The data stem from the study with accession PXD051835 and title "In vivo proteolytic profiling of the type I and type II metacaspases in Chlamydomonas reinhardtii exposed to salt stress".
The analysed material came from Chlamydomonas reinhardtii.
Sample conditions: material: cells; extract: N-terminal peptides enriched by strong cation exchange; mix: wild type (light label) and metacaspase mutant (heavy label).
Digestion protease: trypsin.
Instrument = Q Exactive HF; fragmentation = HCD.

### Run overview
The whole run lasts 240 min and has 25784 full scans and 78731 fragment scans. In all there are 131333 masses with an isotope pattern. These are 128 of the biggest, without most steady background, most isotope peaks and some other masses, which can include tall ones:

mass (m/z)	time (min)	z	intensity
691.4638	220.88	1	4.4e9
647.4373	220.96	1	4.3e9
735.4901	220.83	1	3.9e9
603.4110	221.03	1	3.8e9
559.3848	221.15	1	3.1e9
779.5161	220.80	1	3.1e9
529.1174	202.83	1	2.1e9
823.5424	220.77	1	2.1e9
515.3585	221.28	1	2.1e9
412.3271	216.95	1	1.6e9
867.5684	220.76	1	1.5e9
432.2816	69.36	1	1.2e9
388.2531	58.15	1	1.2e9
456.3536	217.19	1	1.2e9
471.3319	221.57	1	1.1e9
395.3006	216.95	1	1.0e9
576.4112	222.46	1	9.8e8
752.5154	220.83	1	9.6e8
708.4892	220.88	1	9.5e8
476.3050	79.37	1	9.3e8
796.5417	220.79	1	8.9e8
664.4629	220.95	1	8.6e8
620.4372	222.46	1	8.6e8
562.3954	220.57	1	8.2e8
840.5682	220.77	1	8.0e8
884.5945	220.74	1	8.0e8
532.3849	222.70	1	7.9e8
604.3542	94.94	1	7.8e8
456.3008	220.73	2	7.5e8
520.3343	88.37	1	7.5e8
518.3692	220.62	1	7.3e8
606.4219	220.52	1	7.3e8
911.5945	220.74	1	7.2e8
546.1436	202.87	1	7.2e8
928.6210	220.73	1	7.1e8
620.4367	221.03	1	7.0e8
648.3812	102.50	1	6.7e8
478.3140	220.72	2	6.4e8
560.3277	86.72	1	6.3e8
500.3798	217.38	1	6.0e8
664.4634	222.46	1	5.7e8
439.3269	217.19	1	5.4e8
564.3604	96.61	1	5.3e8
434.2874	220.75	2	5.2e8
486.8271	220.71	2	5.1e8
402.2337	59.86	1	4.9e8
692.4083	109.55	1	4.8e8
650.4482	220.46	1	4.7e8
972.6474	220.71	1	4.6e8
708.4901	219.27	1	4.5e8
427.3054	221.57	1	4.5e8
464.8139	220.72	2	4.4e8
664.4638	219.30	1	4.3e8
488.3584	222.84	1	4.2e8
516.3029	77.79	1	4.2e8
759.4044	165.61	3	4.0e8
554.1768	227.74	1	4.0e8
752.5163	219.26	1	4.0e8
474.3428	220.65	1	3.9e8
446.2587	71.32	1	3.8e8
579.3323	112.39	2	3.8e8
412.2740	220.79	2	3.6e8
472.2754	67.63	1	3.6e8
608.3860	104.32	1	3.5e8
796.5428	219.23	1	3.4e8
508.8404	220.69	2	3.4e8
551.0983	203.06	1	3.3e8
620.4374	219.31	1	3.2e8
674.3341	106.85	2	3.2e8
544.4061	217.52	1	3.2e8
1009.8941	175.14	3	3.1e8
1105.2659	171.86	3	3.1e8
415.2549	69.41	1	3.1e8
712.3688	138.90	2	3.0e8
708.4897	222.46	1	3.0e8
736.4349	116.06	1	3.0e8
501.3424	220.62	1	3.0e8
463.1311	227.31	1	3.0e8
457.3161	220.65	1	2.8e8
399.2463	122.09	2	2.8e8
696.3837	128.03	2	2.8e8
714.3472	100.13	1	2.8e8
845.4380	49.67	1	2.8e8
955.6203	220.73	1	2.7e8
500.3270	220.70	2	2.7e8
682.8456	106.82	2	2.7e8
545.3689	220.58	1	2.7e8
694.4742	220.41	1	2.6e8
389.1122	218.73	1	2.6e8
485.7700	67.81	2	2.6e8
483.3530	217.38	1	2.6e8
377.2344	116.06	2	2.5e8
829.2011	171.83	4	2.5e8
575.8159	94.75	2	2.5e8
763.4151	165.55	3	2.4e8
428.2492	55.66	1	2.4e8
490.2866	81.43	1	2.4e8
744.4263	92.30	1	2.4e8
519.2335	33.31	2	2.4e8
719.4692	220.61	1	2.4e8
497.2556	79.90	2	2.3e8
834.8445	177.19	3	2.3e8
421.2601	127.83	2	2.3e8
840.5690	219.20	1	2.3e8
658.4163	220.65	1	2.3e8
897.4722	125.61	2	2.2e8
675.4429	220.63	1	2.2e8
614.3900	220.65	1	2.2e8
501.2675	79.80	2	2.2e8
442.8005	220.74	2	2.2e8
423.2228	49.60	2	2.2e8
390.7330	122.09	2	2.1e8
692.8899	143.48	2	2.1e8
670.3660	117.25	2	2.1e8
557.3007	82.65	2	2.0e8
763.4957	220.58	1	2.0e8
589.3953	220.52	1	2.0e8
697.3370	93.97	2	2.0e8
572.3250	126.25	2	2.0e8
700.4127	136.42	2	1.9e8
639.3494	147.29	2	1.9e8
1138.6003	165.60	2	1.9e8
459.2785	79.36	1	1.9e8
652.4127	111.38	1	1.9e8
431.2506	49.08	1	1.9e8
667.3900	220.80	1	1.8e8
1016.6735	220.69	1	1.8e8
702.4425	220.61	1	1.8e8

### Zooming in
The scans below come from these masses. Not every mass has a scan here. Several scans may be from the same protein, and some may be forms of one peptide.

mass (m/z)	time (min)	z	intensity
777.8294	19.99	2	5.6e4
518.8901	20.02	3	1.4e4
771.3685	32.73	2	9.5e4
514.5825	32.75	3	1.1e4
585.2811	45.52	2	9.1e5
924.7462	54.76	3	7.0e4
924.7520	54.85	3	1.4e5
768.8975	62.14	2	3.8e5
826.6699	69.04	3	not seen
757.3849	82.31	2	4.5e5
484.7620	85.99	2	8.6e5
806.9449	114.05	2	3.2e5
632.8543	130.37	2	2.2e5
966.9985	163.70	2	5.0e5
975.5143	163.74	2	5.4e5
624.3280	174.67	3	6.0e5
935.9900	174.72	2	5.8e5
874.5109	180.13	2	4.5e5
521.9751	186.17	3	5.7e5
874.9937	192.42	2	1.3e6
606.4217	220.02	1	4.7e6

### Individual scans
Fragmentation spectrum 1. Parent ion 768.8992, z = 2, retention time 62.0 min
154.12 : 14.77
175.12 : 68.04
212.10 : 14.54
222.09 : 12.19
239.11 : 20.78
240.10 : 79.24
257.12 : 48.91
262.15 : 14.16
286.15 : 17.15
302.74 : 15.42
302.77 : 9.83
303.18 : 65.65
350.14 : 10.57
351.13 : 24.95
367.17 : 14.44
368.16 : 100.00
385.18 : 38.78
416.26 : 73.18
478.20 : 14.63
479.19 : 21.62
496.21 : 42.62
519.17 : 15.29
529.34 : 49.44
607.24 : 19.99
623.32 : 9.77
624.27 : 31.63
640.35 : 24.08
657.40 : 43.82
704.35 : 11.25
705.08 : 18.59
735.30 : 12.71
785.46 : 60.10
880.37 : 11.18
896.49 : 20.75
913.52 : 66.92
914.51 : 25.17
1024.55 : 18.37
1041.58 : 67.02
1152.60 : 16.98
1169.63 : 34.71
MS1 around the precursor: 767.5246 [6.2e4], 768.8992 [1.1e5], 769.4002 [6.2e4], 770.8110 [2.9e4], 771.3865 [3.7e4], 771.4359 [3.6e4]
Candidate peptides:
#1 [Gln->pyro-Glu]-QQQQQQQQLLQR, 99%
What each peak is: y1 = 175.12, y2 = 303.18, y3 = 416.26, y4 = 529.34, y5 = 657.40, y6 = 785.46, y7 = 913.52, y8 = 1041.58, y9 = 1169.63, b2 = 240.10, b3 = 368.16, b4 = 496.21, b5 = 624.27, y2-NH3 = 286.15, y7-NH3 = 896.49, y8-NH3 = 1024.55, y9-NH3 = 1152.60, b2-H2O = 222.09, b3-H2O = 350.14, b3-NH3 = 351.13, b4-H2O = 478.20, b4-NH3 = 479.19, b5-NH3 = 607.24, b6-NH3 = 735.30, a2 = 212.10, internal QQ = 257.12, internal QQQ = 385.18

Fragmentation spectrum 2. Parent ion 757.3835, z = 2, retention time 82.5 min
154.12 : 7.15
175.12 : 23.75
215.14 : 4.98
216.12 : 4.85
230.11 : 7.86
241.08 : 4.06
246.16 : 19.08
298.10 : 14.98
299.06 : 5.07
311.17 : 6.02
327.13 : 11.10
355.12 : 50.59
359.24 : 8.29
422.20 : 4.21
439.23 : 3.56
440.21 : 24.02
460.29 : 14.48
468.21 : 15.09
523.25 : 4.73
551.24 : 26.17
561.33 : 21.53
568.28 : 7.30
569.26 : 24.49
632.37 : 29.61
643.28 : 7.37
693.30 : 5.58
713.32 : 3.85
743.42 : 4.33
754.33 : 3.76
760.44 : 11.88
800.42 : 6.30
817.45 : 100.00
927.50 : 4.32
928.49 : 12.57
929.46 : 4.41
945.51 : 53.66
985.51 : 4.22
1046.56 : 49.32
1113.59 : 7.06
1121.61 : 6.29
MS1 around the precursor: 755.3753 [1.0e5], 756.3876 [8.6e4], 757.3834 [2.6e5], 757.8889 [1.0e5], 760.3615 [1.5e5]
Candidate peptides:
#1 [Gln->pyro-Glu]-QEGGLTQGQATTLAR, 99%
What each peak is: y1 = 175.12, y2 = 246.16, y3 = 359.24, y4 = 460.29, y5 = 561.33, y6 = 632.37, y7 = 760.44, y8 = 817.45, y9 = 945.51, y10 = 1046.56, b2 = 241.08, b3 = 298.10, b4 = 355.12, b5 = 468.21, b6 = 569.26, b8 = 754.33, y8-NH3 = 800.42, y9-H2O = 927.50, y9-NH3 = 928.49, b6-H2O = 551.24, a4 = 327.13, a5 = 440.21, internal LT = 215.14, internal TQ = 230.11

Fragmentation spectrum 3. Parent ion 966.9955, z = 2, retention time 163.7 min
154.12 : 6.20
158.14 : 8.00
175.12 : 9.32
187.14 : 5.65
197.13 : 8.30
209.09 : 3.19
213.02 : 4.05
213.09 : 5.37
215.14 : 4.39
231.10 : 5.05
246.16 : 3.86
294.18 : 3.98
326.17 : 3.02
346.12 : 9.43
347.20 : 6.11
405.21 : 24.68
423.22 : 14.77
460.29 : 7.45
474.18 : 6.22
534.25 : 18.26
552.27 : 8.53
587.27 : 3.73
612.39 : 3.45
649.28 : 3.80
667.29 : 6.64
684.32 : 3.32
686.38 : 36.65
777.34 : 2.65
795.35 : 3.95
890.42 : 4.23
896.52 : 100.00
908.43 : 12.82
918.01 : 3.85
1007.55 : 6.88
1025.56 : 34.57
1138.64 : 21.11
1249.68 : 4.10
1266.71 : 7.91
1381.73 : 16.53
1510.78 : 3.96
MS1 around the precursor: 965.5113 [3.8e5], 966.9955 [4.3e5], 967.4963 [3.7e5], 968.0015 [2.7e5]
Candidate peptides:
#1 [Gln->pyro-Glu]-QPLTEDQLEPLPELTAR, 99%
What each peak is: y1 = 175.12, y2 = 246.16, y3 = 347.20, y4 = 460.29, y6 = 686.38, y8 = 896.52, y9 = 1025.56, y10 = 1138.64, y11 = 1266.71, y12 = 1381.73, y13 = 1510.78, b2 = 209.09, b4 = 423.22, b5 = 552.27, b6 = 667.29, b7 = 795.35, b8 = 908.43, y9-H2O = 1007.55, y11-NH3 = 1249.68, b4-H2O = 405.21, b5-H2O = 534.25, b6-H2O = 649.28, b7-H2O = 777.34, b8-H2O = 890.42, a3 = 294.18, internal LT-CO = 187.14, internal LT-H2O = 197.13, internal TE-H2O = 213.09, internal LT = 215.14, internal TE = 231.10, internal TED = 346.12, internal TEDQ = 474.18, internal PLTEDQ = 684.32

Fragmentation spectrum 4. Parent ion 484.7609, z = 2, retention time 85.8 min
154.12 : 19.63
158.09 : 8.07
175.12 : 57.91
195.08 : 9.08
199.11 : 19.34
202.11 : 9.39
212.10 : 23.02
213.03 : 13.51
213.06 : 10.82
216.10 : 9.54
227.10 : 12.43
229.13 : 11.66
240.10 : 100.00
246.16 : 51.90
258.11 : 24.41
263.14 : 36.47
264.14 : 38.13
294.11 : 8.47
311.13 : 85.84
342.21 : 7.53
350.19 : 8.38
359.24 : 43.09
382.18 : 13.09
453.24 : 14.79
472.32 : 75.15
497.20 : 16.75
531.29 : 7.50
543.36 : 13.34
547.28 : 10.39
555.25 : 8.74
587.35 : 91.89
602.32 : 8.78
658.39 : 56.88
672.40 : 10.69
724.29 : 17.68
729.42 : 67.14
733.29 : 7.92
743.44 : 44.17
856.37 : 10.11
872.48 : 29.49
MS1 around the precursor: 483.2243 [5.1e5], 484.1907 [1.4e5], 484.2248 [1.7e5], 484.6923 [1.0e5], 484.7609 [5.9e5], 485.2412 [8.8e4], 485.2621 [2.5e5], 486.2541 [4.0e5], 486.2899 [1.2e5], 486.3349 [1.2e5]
Candidate peptides:
#1 [Gln->pyro-Glu]-QQAADLIAR, 99%
What each peak is: y1 = 175.12, y2 = 246.16, y3 = 359.24, y4 = 472.32, y5 = 587.35, y6 = 658.39, y7 = 729.42, b2 = 240.10, b3 = 311.13, b4 = 382.18, b5 = 497.20, y1-NH3 = 158.09, y2-NH3 = 229.13, b3-NH3 = 294.11, a2 = 212.10, internal AAD = 258.11

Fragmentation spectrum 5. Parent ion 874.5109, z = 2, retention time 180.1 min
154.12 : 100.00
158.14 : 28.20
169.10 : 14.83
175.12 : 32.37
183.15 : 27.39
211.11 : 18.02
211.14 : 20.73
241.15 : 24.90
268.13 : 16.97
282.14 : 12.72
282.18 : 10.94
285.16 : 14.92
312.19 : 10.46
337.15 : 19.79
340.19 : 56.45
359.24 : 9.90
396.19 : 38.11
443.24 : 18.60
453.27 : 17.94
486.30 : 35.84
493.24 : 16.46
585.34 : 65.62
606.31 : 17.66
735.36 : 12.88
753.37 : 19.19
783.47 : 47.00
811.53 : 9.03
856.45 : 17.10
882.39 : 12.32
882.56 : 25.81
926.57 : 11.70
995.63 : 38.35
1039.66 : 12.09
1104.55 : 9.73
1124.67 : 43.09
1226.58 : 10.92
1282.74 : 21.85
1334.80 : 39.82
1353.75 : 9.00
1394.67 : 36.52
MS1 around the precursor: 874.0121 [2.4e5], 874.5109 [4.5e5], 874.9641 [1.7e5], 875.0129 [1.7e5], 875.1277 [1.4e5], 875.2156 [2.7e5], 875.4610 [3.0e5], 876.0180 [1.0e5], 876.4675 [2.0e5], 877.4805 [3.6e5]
Candidate peptides:
#1 [Acetyl]-AAPLADQLDIVIPTIR, 90%
What each peak is: y1 = 175.12, y4 = 486.30, y7 = 811.53, y8 = 926.57, y9 = 1039.66, y11 = 1282.74, y12 = 1353.75, b3 = 282.14

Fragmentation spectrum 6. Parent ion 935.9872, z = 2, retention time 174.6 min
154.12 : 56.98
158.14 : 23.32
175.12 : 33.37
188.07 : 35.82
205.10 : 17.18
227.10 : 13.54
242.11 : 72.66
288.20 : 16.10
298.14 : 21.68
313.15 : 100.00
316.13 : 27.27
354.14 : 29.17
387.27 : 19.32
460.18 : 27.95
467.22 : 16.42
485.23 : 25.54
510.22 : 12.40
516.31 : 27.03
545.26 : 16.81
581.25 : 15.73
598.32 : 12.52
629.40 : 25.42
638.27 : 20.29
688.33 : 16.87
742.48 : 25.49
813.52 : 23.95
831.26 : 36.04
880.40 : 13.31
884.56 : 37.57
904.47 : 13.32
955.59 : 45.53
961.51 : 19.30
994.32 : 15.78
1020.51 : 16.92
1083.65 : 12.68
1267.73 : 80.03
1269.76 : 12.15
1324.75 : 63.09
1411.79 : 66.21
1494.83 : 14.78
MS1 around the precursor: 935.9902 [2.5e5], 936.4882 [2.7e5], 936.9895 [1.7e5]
Candidate peptides:
#1 [Acetyl]-AQAM[Oxidation]SGPSQAAALLEVLR, 99%
What each peak is: y1 = 175.12, y2 = 288.20, y3 = 387.27, y4 = 516.31, y5 = 629.40, y6 = 742.48, y7 = 813.52, y8 = 884.56, y9 = 955.59, y10 = 1083.65, y12 = 1267.73, y13 = 1324.75, y14 = 1411.79, b2 = 242.11, b3 = 313.15, b4 = 460.18, y15-CH4SO = 1494.83

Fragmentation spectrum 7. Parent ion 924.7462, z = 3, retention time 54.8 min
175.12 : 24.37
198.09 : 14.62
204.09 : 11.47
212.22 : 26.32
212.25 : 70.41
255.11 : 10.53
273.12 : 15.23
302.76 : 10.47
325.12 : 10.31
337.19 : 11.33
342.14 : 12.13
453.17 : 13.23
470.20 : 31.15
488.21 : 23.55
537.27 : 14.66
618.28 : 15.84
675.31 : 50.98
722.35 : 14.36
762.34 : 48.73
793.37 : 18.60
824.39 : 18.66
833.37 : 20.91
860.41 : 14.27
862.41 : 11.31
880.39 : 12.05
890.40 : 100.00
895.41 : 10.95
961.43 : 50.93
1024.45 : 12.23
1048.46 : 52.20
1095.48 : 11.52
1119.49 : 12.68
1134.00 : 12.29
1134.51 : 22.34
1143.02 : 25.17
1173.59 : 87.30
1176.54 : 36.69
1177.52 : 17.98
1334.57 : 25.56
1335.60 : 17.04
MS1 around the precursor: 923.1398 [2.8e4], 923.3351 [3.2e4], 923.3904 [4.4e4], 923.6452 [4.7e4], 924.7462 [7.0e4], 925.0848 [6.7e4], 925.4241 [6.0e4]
Candidate peptides:
#1 SAGGSQPPAAAEANASAGTGASAGASGGAEADR, 90%
What each peak is: y1 = 175.12, y6 = 618.28, y7 = 675.31, y8 = 762.34, y9 = 833.37, y10 = 890.40, y11 = 961.43, y12 = 1048.46, y13 = 1119.49, y14 = 1176.54, y16 = 1334.57, y27 2+ = 1143.02, b4 = 273.12, b6 = 488.21, b10 = 824.39, y27-H2O 2+ = 1134.00, y27-NH3 2+ = 1134.51, b3-H2O = 198.09, b4-H2O = 255.11, b5-H2O = 342.14, b6-H2O = 470.20, internal PPAA = 337.19, internal PPAAAE = 537.27

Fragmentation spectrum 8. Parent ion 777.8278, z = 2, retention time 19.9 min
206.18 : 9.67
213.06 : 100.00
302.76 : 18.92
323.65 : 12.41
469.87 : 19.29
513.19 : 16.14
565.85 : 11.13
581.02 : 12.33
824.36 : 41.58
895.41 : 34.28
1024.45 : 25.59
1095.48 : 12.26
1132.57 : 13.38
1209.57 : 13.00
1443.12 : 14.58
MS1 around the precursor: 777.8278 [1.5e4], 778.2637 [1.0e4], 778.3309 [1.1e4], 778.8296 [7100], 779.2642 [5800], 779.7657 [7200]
Candidate peptides:
#1 EESNAEASTSDASTR, 90%
What each peak is: y8 = 824.36, y9 = 895.41, y10 = 1024.45, y11 = 1095.48, b5-H2O = 513.19

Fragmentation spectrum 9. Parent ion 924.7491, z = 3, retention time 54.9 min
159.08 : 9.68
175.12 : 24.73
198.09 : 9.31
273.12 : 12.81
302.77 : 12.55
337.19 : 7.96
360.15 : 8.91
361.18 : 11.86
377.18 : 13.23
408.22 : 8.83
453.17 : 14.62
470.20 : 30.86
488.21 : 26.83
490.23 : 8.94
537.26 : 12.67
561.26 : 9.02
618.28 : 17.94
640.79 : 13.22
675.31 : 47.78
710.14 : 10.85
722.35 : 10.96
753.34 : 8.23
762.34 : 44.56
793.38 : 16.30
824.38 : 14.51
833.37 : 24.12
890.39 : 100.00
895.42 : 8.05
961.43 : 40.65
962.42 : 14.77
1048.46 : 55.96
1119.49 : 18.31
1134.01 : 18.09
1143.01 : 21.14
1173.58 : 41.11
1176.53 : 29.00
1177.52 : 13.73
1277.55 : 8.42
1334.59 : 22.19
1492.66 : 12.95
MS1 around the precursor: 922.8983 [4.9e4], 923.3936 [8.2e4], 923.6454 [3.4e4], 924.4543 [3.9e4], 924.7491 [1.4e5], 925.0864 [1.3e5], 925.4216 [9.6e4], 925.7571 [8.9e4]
The same precursor as scan 7 and at about the same time. The peaks in common include scan 7's y9, y10, y11, y12, y13, y14, y16 and y27 2+.
Candidate peptides:
#1 SAGGSQPPAAAEANASAGTGASAGASGGAEADR, 99%
What each peak is: y1 = 175.12, y3 = 361.18, y4 = 490.23, y5 = 561.26, y6 = 618.28, y7 = 675.31, y8 = 762.34, y9 = 833.37, y10 = 890.39, y11 = 961.43, y12 = 1048.46, y13 = 1119.49, y14 = 1176.53, y15 = 1277.55, y16 = 1334.59, y18 = 1492.66, y27 2+ = 1143.01, b2 = 159.08, b4 = 273.12, b5 = 360.15, b6 = 488.21, b9 = 753.34, b10 = 824.38, b11 = 895.42, y27-H2O 2+ = 1134.01, b3-H2O = 198.09, b6-H2O = 470.20, internal PPAA = 337.19, internal PPAAA = 408.22, internal PPAAAE = 537.26

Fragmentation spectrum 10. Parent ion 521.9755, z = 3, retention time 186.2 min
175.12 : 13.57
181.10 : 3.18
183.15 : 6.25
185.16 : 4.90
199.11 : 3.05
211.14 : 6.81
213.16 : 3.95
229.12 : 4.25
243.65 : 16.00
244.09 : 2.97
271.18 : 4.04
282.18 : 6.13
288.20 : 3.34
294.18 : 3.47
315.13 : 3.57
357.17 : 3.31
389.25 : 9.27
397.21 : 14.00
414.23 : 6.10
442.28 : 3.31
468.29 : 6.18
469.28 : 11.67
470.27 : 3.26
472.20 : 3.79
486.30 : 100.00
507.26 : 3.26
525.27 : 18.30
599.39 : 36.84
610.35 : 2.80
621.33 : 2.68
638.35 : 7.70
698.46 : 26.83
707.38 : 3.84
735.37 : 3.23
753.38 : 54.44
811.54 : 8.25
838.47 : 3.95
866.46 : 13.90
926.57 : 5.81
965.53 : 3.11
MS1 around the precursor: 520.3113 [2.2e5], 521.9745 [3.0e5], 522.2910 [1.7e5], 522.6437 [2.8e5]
Relative to scan 5, this peptide measures about 184.10 Da lighter. Shared peaks include scan 5's y1, y4, y7 and y8.
Candidate peptides:
#1 PLADQLDIVIPTIR, 99%
What each peak is: y1 = 175.12, y2 = 288.20, y3 = 389.25, y4 = 486.30, y4 2+ = 243.65, y5 = 599.39, y6 = 698.46, y7 = 811.54, y8 = 926.57, b2 = 211.14, b3 = 282.18, b4 = 397.21, b5 = 525.27, b6 = 638.35, b7 = 753.38, b8 = 866.46, b9 = 965.53, y2-NH3 = 271.18, y4-H2O = 468.29, y4-NH3 = 469.28, b5-H2O = 507.26, b6-NH3 = 621.33, b7-H2O = 735.37, a2 = 183.15, a6 = 610.35, a8 = 838.47, internal PT-H2O = 181.10, internal IV-CO = 185.16, internal PT = 199.11, internal IV = 213.16, internal LD = 229.12, internal DQ = 244.09, internal ADQ = 315.13, internal DQLD = 472.20

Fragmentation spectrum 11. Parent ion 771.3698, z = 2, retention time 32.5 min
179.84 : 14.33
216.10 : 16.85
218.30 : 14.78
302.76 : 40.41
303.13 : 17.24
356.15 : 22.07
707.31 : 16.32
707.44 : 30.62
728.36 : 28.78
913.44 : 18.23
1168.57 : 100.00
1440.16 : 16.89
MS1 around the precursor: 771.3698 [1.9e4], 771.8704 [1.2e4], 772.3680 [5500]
Candidate peptides:
#1 TNSAPASANPAQEGAR, 90%
What each peak is: y7 = 728.36, y9 = 913.44, y12 = 1168.57, b2 = 216.10, b3 = 303.13, b4-H2O = 356.15

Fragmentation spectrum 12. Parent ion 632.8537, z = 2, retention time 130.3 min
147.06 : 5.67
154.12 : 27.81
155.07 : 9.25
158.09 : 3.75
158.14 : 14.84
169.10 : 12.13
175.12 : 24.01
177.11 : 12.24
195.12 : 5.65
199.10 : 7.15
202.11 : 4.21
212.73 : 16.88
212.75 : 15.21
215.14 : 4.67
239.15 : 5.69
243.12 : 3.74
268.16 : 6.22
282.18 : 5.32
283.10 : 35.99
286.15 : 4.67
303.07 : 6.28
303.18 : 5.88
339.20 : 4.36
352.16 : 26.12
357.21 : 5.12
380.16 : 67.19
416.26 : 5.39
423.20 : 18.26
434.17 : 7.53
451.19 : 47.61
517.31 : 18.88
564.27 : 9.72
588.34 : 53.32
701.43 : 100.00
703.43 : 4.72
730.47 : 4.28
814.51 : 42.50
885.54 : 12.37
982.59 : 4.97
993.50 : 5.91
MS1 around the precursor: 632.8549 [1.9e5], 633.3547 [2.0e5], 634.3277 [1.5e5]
Candidate peptides:
#1 [Gln->pyro-Glu]-QGNPAILATLQR, 99%
What each peak is: y1 = 175.12, y2 = 303.18, y3 = 416.26, y4 = 517.31, y5 = 588.34, y6 = 701.43, y7 = 814.51, y8 = 885.54, b3 = 283.10, b4 = 380.16, b5 = 451.19, b6 = 564.27, y1-NH3 = 158.09, y2-NH3 = 286.15, b5-NH3 = 434.17, a4 = 352.16, a5 = 423.20, internal PA = 169.10, internal TL = 215.14, internal PAI = 282.18

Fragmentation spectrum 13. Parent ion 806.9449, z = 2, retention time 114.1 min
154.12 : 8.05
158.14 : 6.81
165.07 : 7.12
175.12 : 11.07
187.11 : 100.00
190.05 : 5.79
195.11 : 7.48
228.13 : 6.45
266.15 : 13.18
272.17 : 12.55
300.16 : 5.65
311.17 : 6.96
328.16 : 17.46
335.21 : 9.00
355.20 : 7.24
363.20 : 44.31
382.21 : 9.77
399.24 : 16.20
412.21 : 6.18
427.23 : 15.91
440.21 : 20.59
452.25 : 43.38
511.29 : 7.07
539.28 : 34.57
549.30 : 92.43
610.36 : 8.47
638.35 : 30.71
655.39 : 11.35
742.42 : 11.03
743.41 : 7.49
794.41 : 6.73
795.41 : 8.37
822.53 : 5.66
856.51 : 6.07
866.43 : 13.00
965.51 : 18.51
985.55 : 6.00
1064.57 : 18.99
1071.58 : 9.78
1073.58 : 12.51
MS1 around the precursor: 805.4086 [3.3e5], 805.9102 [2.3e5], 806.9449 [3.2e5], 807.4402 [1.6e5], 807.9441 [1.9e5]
Candidate peptides:
#1 AGAGAVPEGGVVVPPPAPA, 90%
What each peak is: y2 = 187.11, y4 = 355.20, y5 = 452.25, y6 = 549.30, b5 = 328.16, b6 = 427.23, b11 = 866.43, b12 = 965.51, b13 = 1064.57, y12-H2O = 1071.58, a5 = 300.16, a6 = 399.24, internal PP = 195.11, internal GAV = 228.13, internal PPA = 266.15, internal PPPA = 363.20, internal PEGGV = 440.21, internal PEGGVV = 539.28

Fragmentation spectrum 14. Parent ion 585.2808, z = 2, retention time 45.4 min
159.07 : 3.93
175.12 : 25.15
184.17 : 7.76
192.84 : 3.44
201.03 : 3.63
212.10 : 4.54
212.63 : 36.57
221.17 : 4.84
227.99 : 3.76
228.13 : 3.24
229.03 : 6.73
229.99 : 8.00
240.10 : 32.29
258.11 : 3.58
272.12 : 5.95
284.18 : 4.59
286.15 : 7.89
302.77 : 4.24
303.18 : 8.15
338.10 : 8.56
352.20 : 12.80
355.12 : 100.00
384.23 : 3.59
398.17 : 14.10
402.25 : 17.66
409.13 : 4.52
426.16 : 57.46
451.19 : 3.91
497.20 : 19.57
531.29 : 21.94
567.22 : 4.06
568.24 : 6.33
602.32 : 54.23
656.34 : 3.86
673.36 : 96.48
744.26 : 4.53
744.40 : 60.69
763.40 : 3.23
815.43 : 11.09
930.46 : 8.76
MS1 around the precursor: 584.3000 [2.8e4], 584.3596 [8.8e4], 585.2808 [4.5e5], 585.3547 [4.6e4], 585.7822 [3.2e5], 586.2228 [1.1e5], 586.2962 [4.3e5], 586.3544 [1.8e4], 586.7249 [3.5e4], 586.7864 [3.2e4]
Candidate peptides:
#1 [Gln->pyro-Glu]-QQDAAAAEVQR, 99%
What each peak is: y1 = 175.12, y2 = 303.18, y3 = 402.25, y4 = 531.29, y5 = 602.32, y6 = 673.36, y7 = 744.40, y8 = 815.43, y9 = 930.46, b2 = 240.10, b3 = 355.12, b4 = 426.16, b5 = 497.20, b6 = 568.24, y2-NH3 = 286.15, y3-H2O = 384.23, y6-NH3 = 656.34, b3-NH3 = 338.10, b4-NH3 = 409.13, a2 = 212.10, a4 = 398.17, internal VQ = 228.13, internal DAA = 258.11, internal AAE = 272.12

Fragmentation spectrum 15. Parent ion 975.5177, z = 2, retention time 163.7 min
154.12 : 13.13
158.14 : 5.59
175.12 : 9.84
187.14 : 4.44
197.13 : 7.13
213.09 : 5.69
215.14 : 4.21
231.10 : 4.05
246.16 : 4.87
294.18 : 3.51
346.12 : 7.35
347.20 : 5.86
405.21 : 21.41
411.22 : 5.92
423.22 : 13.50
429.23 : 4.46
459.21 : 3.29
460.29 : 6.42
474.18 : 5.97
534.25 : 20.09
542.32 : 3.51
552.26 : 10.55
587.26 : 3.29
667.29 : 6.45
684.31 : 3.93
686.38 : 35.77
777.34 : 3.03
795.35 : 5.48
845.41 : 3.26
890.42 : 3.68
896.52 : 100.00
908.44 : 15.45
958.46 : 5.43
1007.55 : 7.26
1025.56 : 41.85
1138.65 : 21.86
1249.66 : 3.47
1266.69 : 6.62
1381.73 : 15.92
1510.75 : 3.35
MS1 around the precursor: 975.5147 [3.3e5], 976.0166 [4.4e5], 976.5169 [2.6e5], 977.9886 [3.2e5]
Relative to scan 3, this peptide measures about 17.04 Da heavier. Recurring here: that scan's y3, y4, y6, y8, y9, y10, y11 and y12.
Candidate peptides:
#1 QPLTEDQLEPLPELTAR, 99%
What each peak is: y1 = 175.12, y2 = 246.16, y3 = 347.20, y4 = 460.29, y6 = 686.38, y8 = 896.52, y9 = 1025.56, y10 = 1138.65, y11 = 1266.69, y12 = 1381.73, b6 = 684.31, y9-H2O = 1007.55, b4-NH3 = 423.22, b5-NH3 = 552.26, b6-NH3 = 667.29, b7-NH3 = 795.35, b8-NH3 = 908.44, internal LT-CO = 187.14, internal LT-H2O = 197.13, internal TE-H2O = 213.09, internal LT = 215.14, internal TE = 231.10, internal TED = 346.12, internal LTED = 459.21, internal TEDQ = 474.18

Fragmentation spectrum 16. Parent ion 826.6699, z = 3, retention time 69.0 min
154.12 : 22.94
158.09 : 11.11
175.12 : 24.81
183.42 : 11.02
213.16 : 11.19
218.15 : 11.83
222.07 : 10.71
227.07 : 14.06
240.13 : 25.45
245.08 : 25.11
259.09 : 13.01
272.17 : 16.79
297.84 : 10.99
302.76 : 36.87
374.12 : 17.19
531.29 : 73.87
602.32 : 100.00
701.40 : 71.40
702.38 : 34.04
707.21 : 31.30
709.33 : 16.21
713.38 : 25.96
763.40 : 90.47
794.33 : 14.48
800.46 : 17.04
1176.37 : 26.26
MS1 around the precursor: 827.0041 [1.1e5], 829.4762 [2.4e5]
Candidate peptides:
#1 ADNDEEEEEDEEDEVVAGGQAAK, 90%
What each peak is: y2 = 218.15, y6 = 531.29, y7 = 602.32, y8 = 701.40, y9 = 800.46, y14 2+ = 709.33, b10 = 1176.37, internal DE-H2O = 227.07, internal DE = 245.08, internal EE = 259.09, internal DEE = 374.12

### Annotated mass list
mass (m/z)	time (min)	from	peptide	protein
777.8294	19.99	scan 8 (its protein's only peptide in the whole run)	EESNAEASTSDASTR	ECT (rests on one peptide)
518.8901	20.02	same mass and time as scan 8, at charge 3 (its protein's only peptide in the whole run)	EESNAEASTSDASTR	ECT (rests on one peptide)
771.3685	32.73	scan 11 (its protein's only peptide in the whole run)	TNSAPASANPAQEGAR	MI domain-containing protein (A0A2K3CNL9) (rests on one peptide)
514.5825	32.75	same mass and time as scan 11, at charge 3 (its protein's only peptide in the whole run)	TNSAPASANPAQEGAR	MI domain-containing protein (A0A2K3CNL9) (rests on one peptide)
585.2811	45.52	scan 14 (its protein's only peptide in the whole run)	[Gln->pyro-Glu]-QQDAAAAEVQR	Enoyl reductase (ER) domain-containing protein (A0A2K3CV96) (rests on one peptide)
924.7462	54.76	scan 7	SAGGSQPPAAAEANASAGTGASAGASGGAEADR	J domain-containing protein (A0A2K3D5I1)
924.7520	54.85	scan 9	SAGGSQPPAAAEANASAGTGASAGASGGAEADR	J domain-containing protein (A0A2K3D5I1)
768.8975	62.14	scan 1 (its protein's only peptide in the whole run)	[Gln->pyro-Glu]-QQQQQQQQLLQR	Transcription initiation factor TFIID subunit 12 domain-containing protein (A0A2K3D4R7) (rests on one peptide)
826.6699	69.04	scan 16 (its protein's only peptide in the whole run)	ADNDEEEEEDEEDEVVAGGQAAK	Uncharacterized protein (A0A2K3DFK4) (rests on one peptide)
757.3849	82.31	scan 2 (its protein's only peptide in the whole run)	[Gln->pyro-Glu]-QEGGLTQGQATTLAR	FHA domain-containing protein (A0A2K3DVT6) (rests on one peptide)
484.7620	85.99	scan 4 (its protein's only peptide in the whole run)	[Gln->pyro-Glu]-QQAADLIAR	Uncharacterized protein (A0A2K3D1T9) (rests on one peptide)
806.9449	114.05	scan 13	AGAGAVPEGGVVVPPPAPA	J domain-containing protein (A0A2K3D5I1)
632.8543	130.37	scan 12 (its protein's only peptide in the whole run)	[Gln->pyro-Glu]-QGNPAILATLQR	2-(3-amino-3-carboxypropyl)histidine synthase subunit 1 (A0A2K3DFF8) (rests on one peptide)
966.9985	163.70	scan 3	[Gln->pyro-Glu]-QPLTEDQLEPLPELTAR	RING-type E3 ubiquitin transferase (A0A2K3DD15)
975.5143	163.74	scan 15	QPLTEDQLEPLPELTAR	RING-type E3 ubiquitin transferase (A0A2K3DD15)
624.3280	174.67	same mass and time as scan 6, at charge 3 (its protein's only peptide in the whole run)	[Acetyl]-AQAM[Oxidation]SGPSQAAALLEVLR	BTB domain-containing protein (A0A2K3DV16) (rests on one peptide)
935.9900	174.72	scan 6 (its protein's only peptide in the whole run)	[Acetyl]-AQAM[Oxidation]SGPSQAAALLEVLR	BTB domain-containing protein (A0A2K3DV16) (rests on one peptide)
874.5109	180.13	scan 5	[Acetyl]-AAPLADQLDIVIPTIR	EZY11
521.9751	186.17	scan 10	PLADQLDIVIPTIR	EZY11
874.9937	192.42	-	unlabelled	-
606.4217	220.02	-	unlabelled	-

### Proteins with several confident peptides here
- Scans 5 and 10: 2 peptides of UDP-arabinopyranose mutase (EZY11, A2PZC2). These scans cover residues 2-17 of its 344 residues.
- Scans 7, 9 and 13: 2 peptides of J domain-containing protein (CHLRE_12g560400v5, A0A2K3D5I1). These scans cover residues 93-125 and 539-557 of its 557 residues.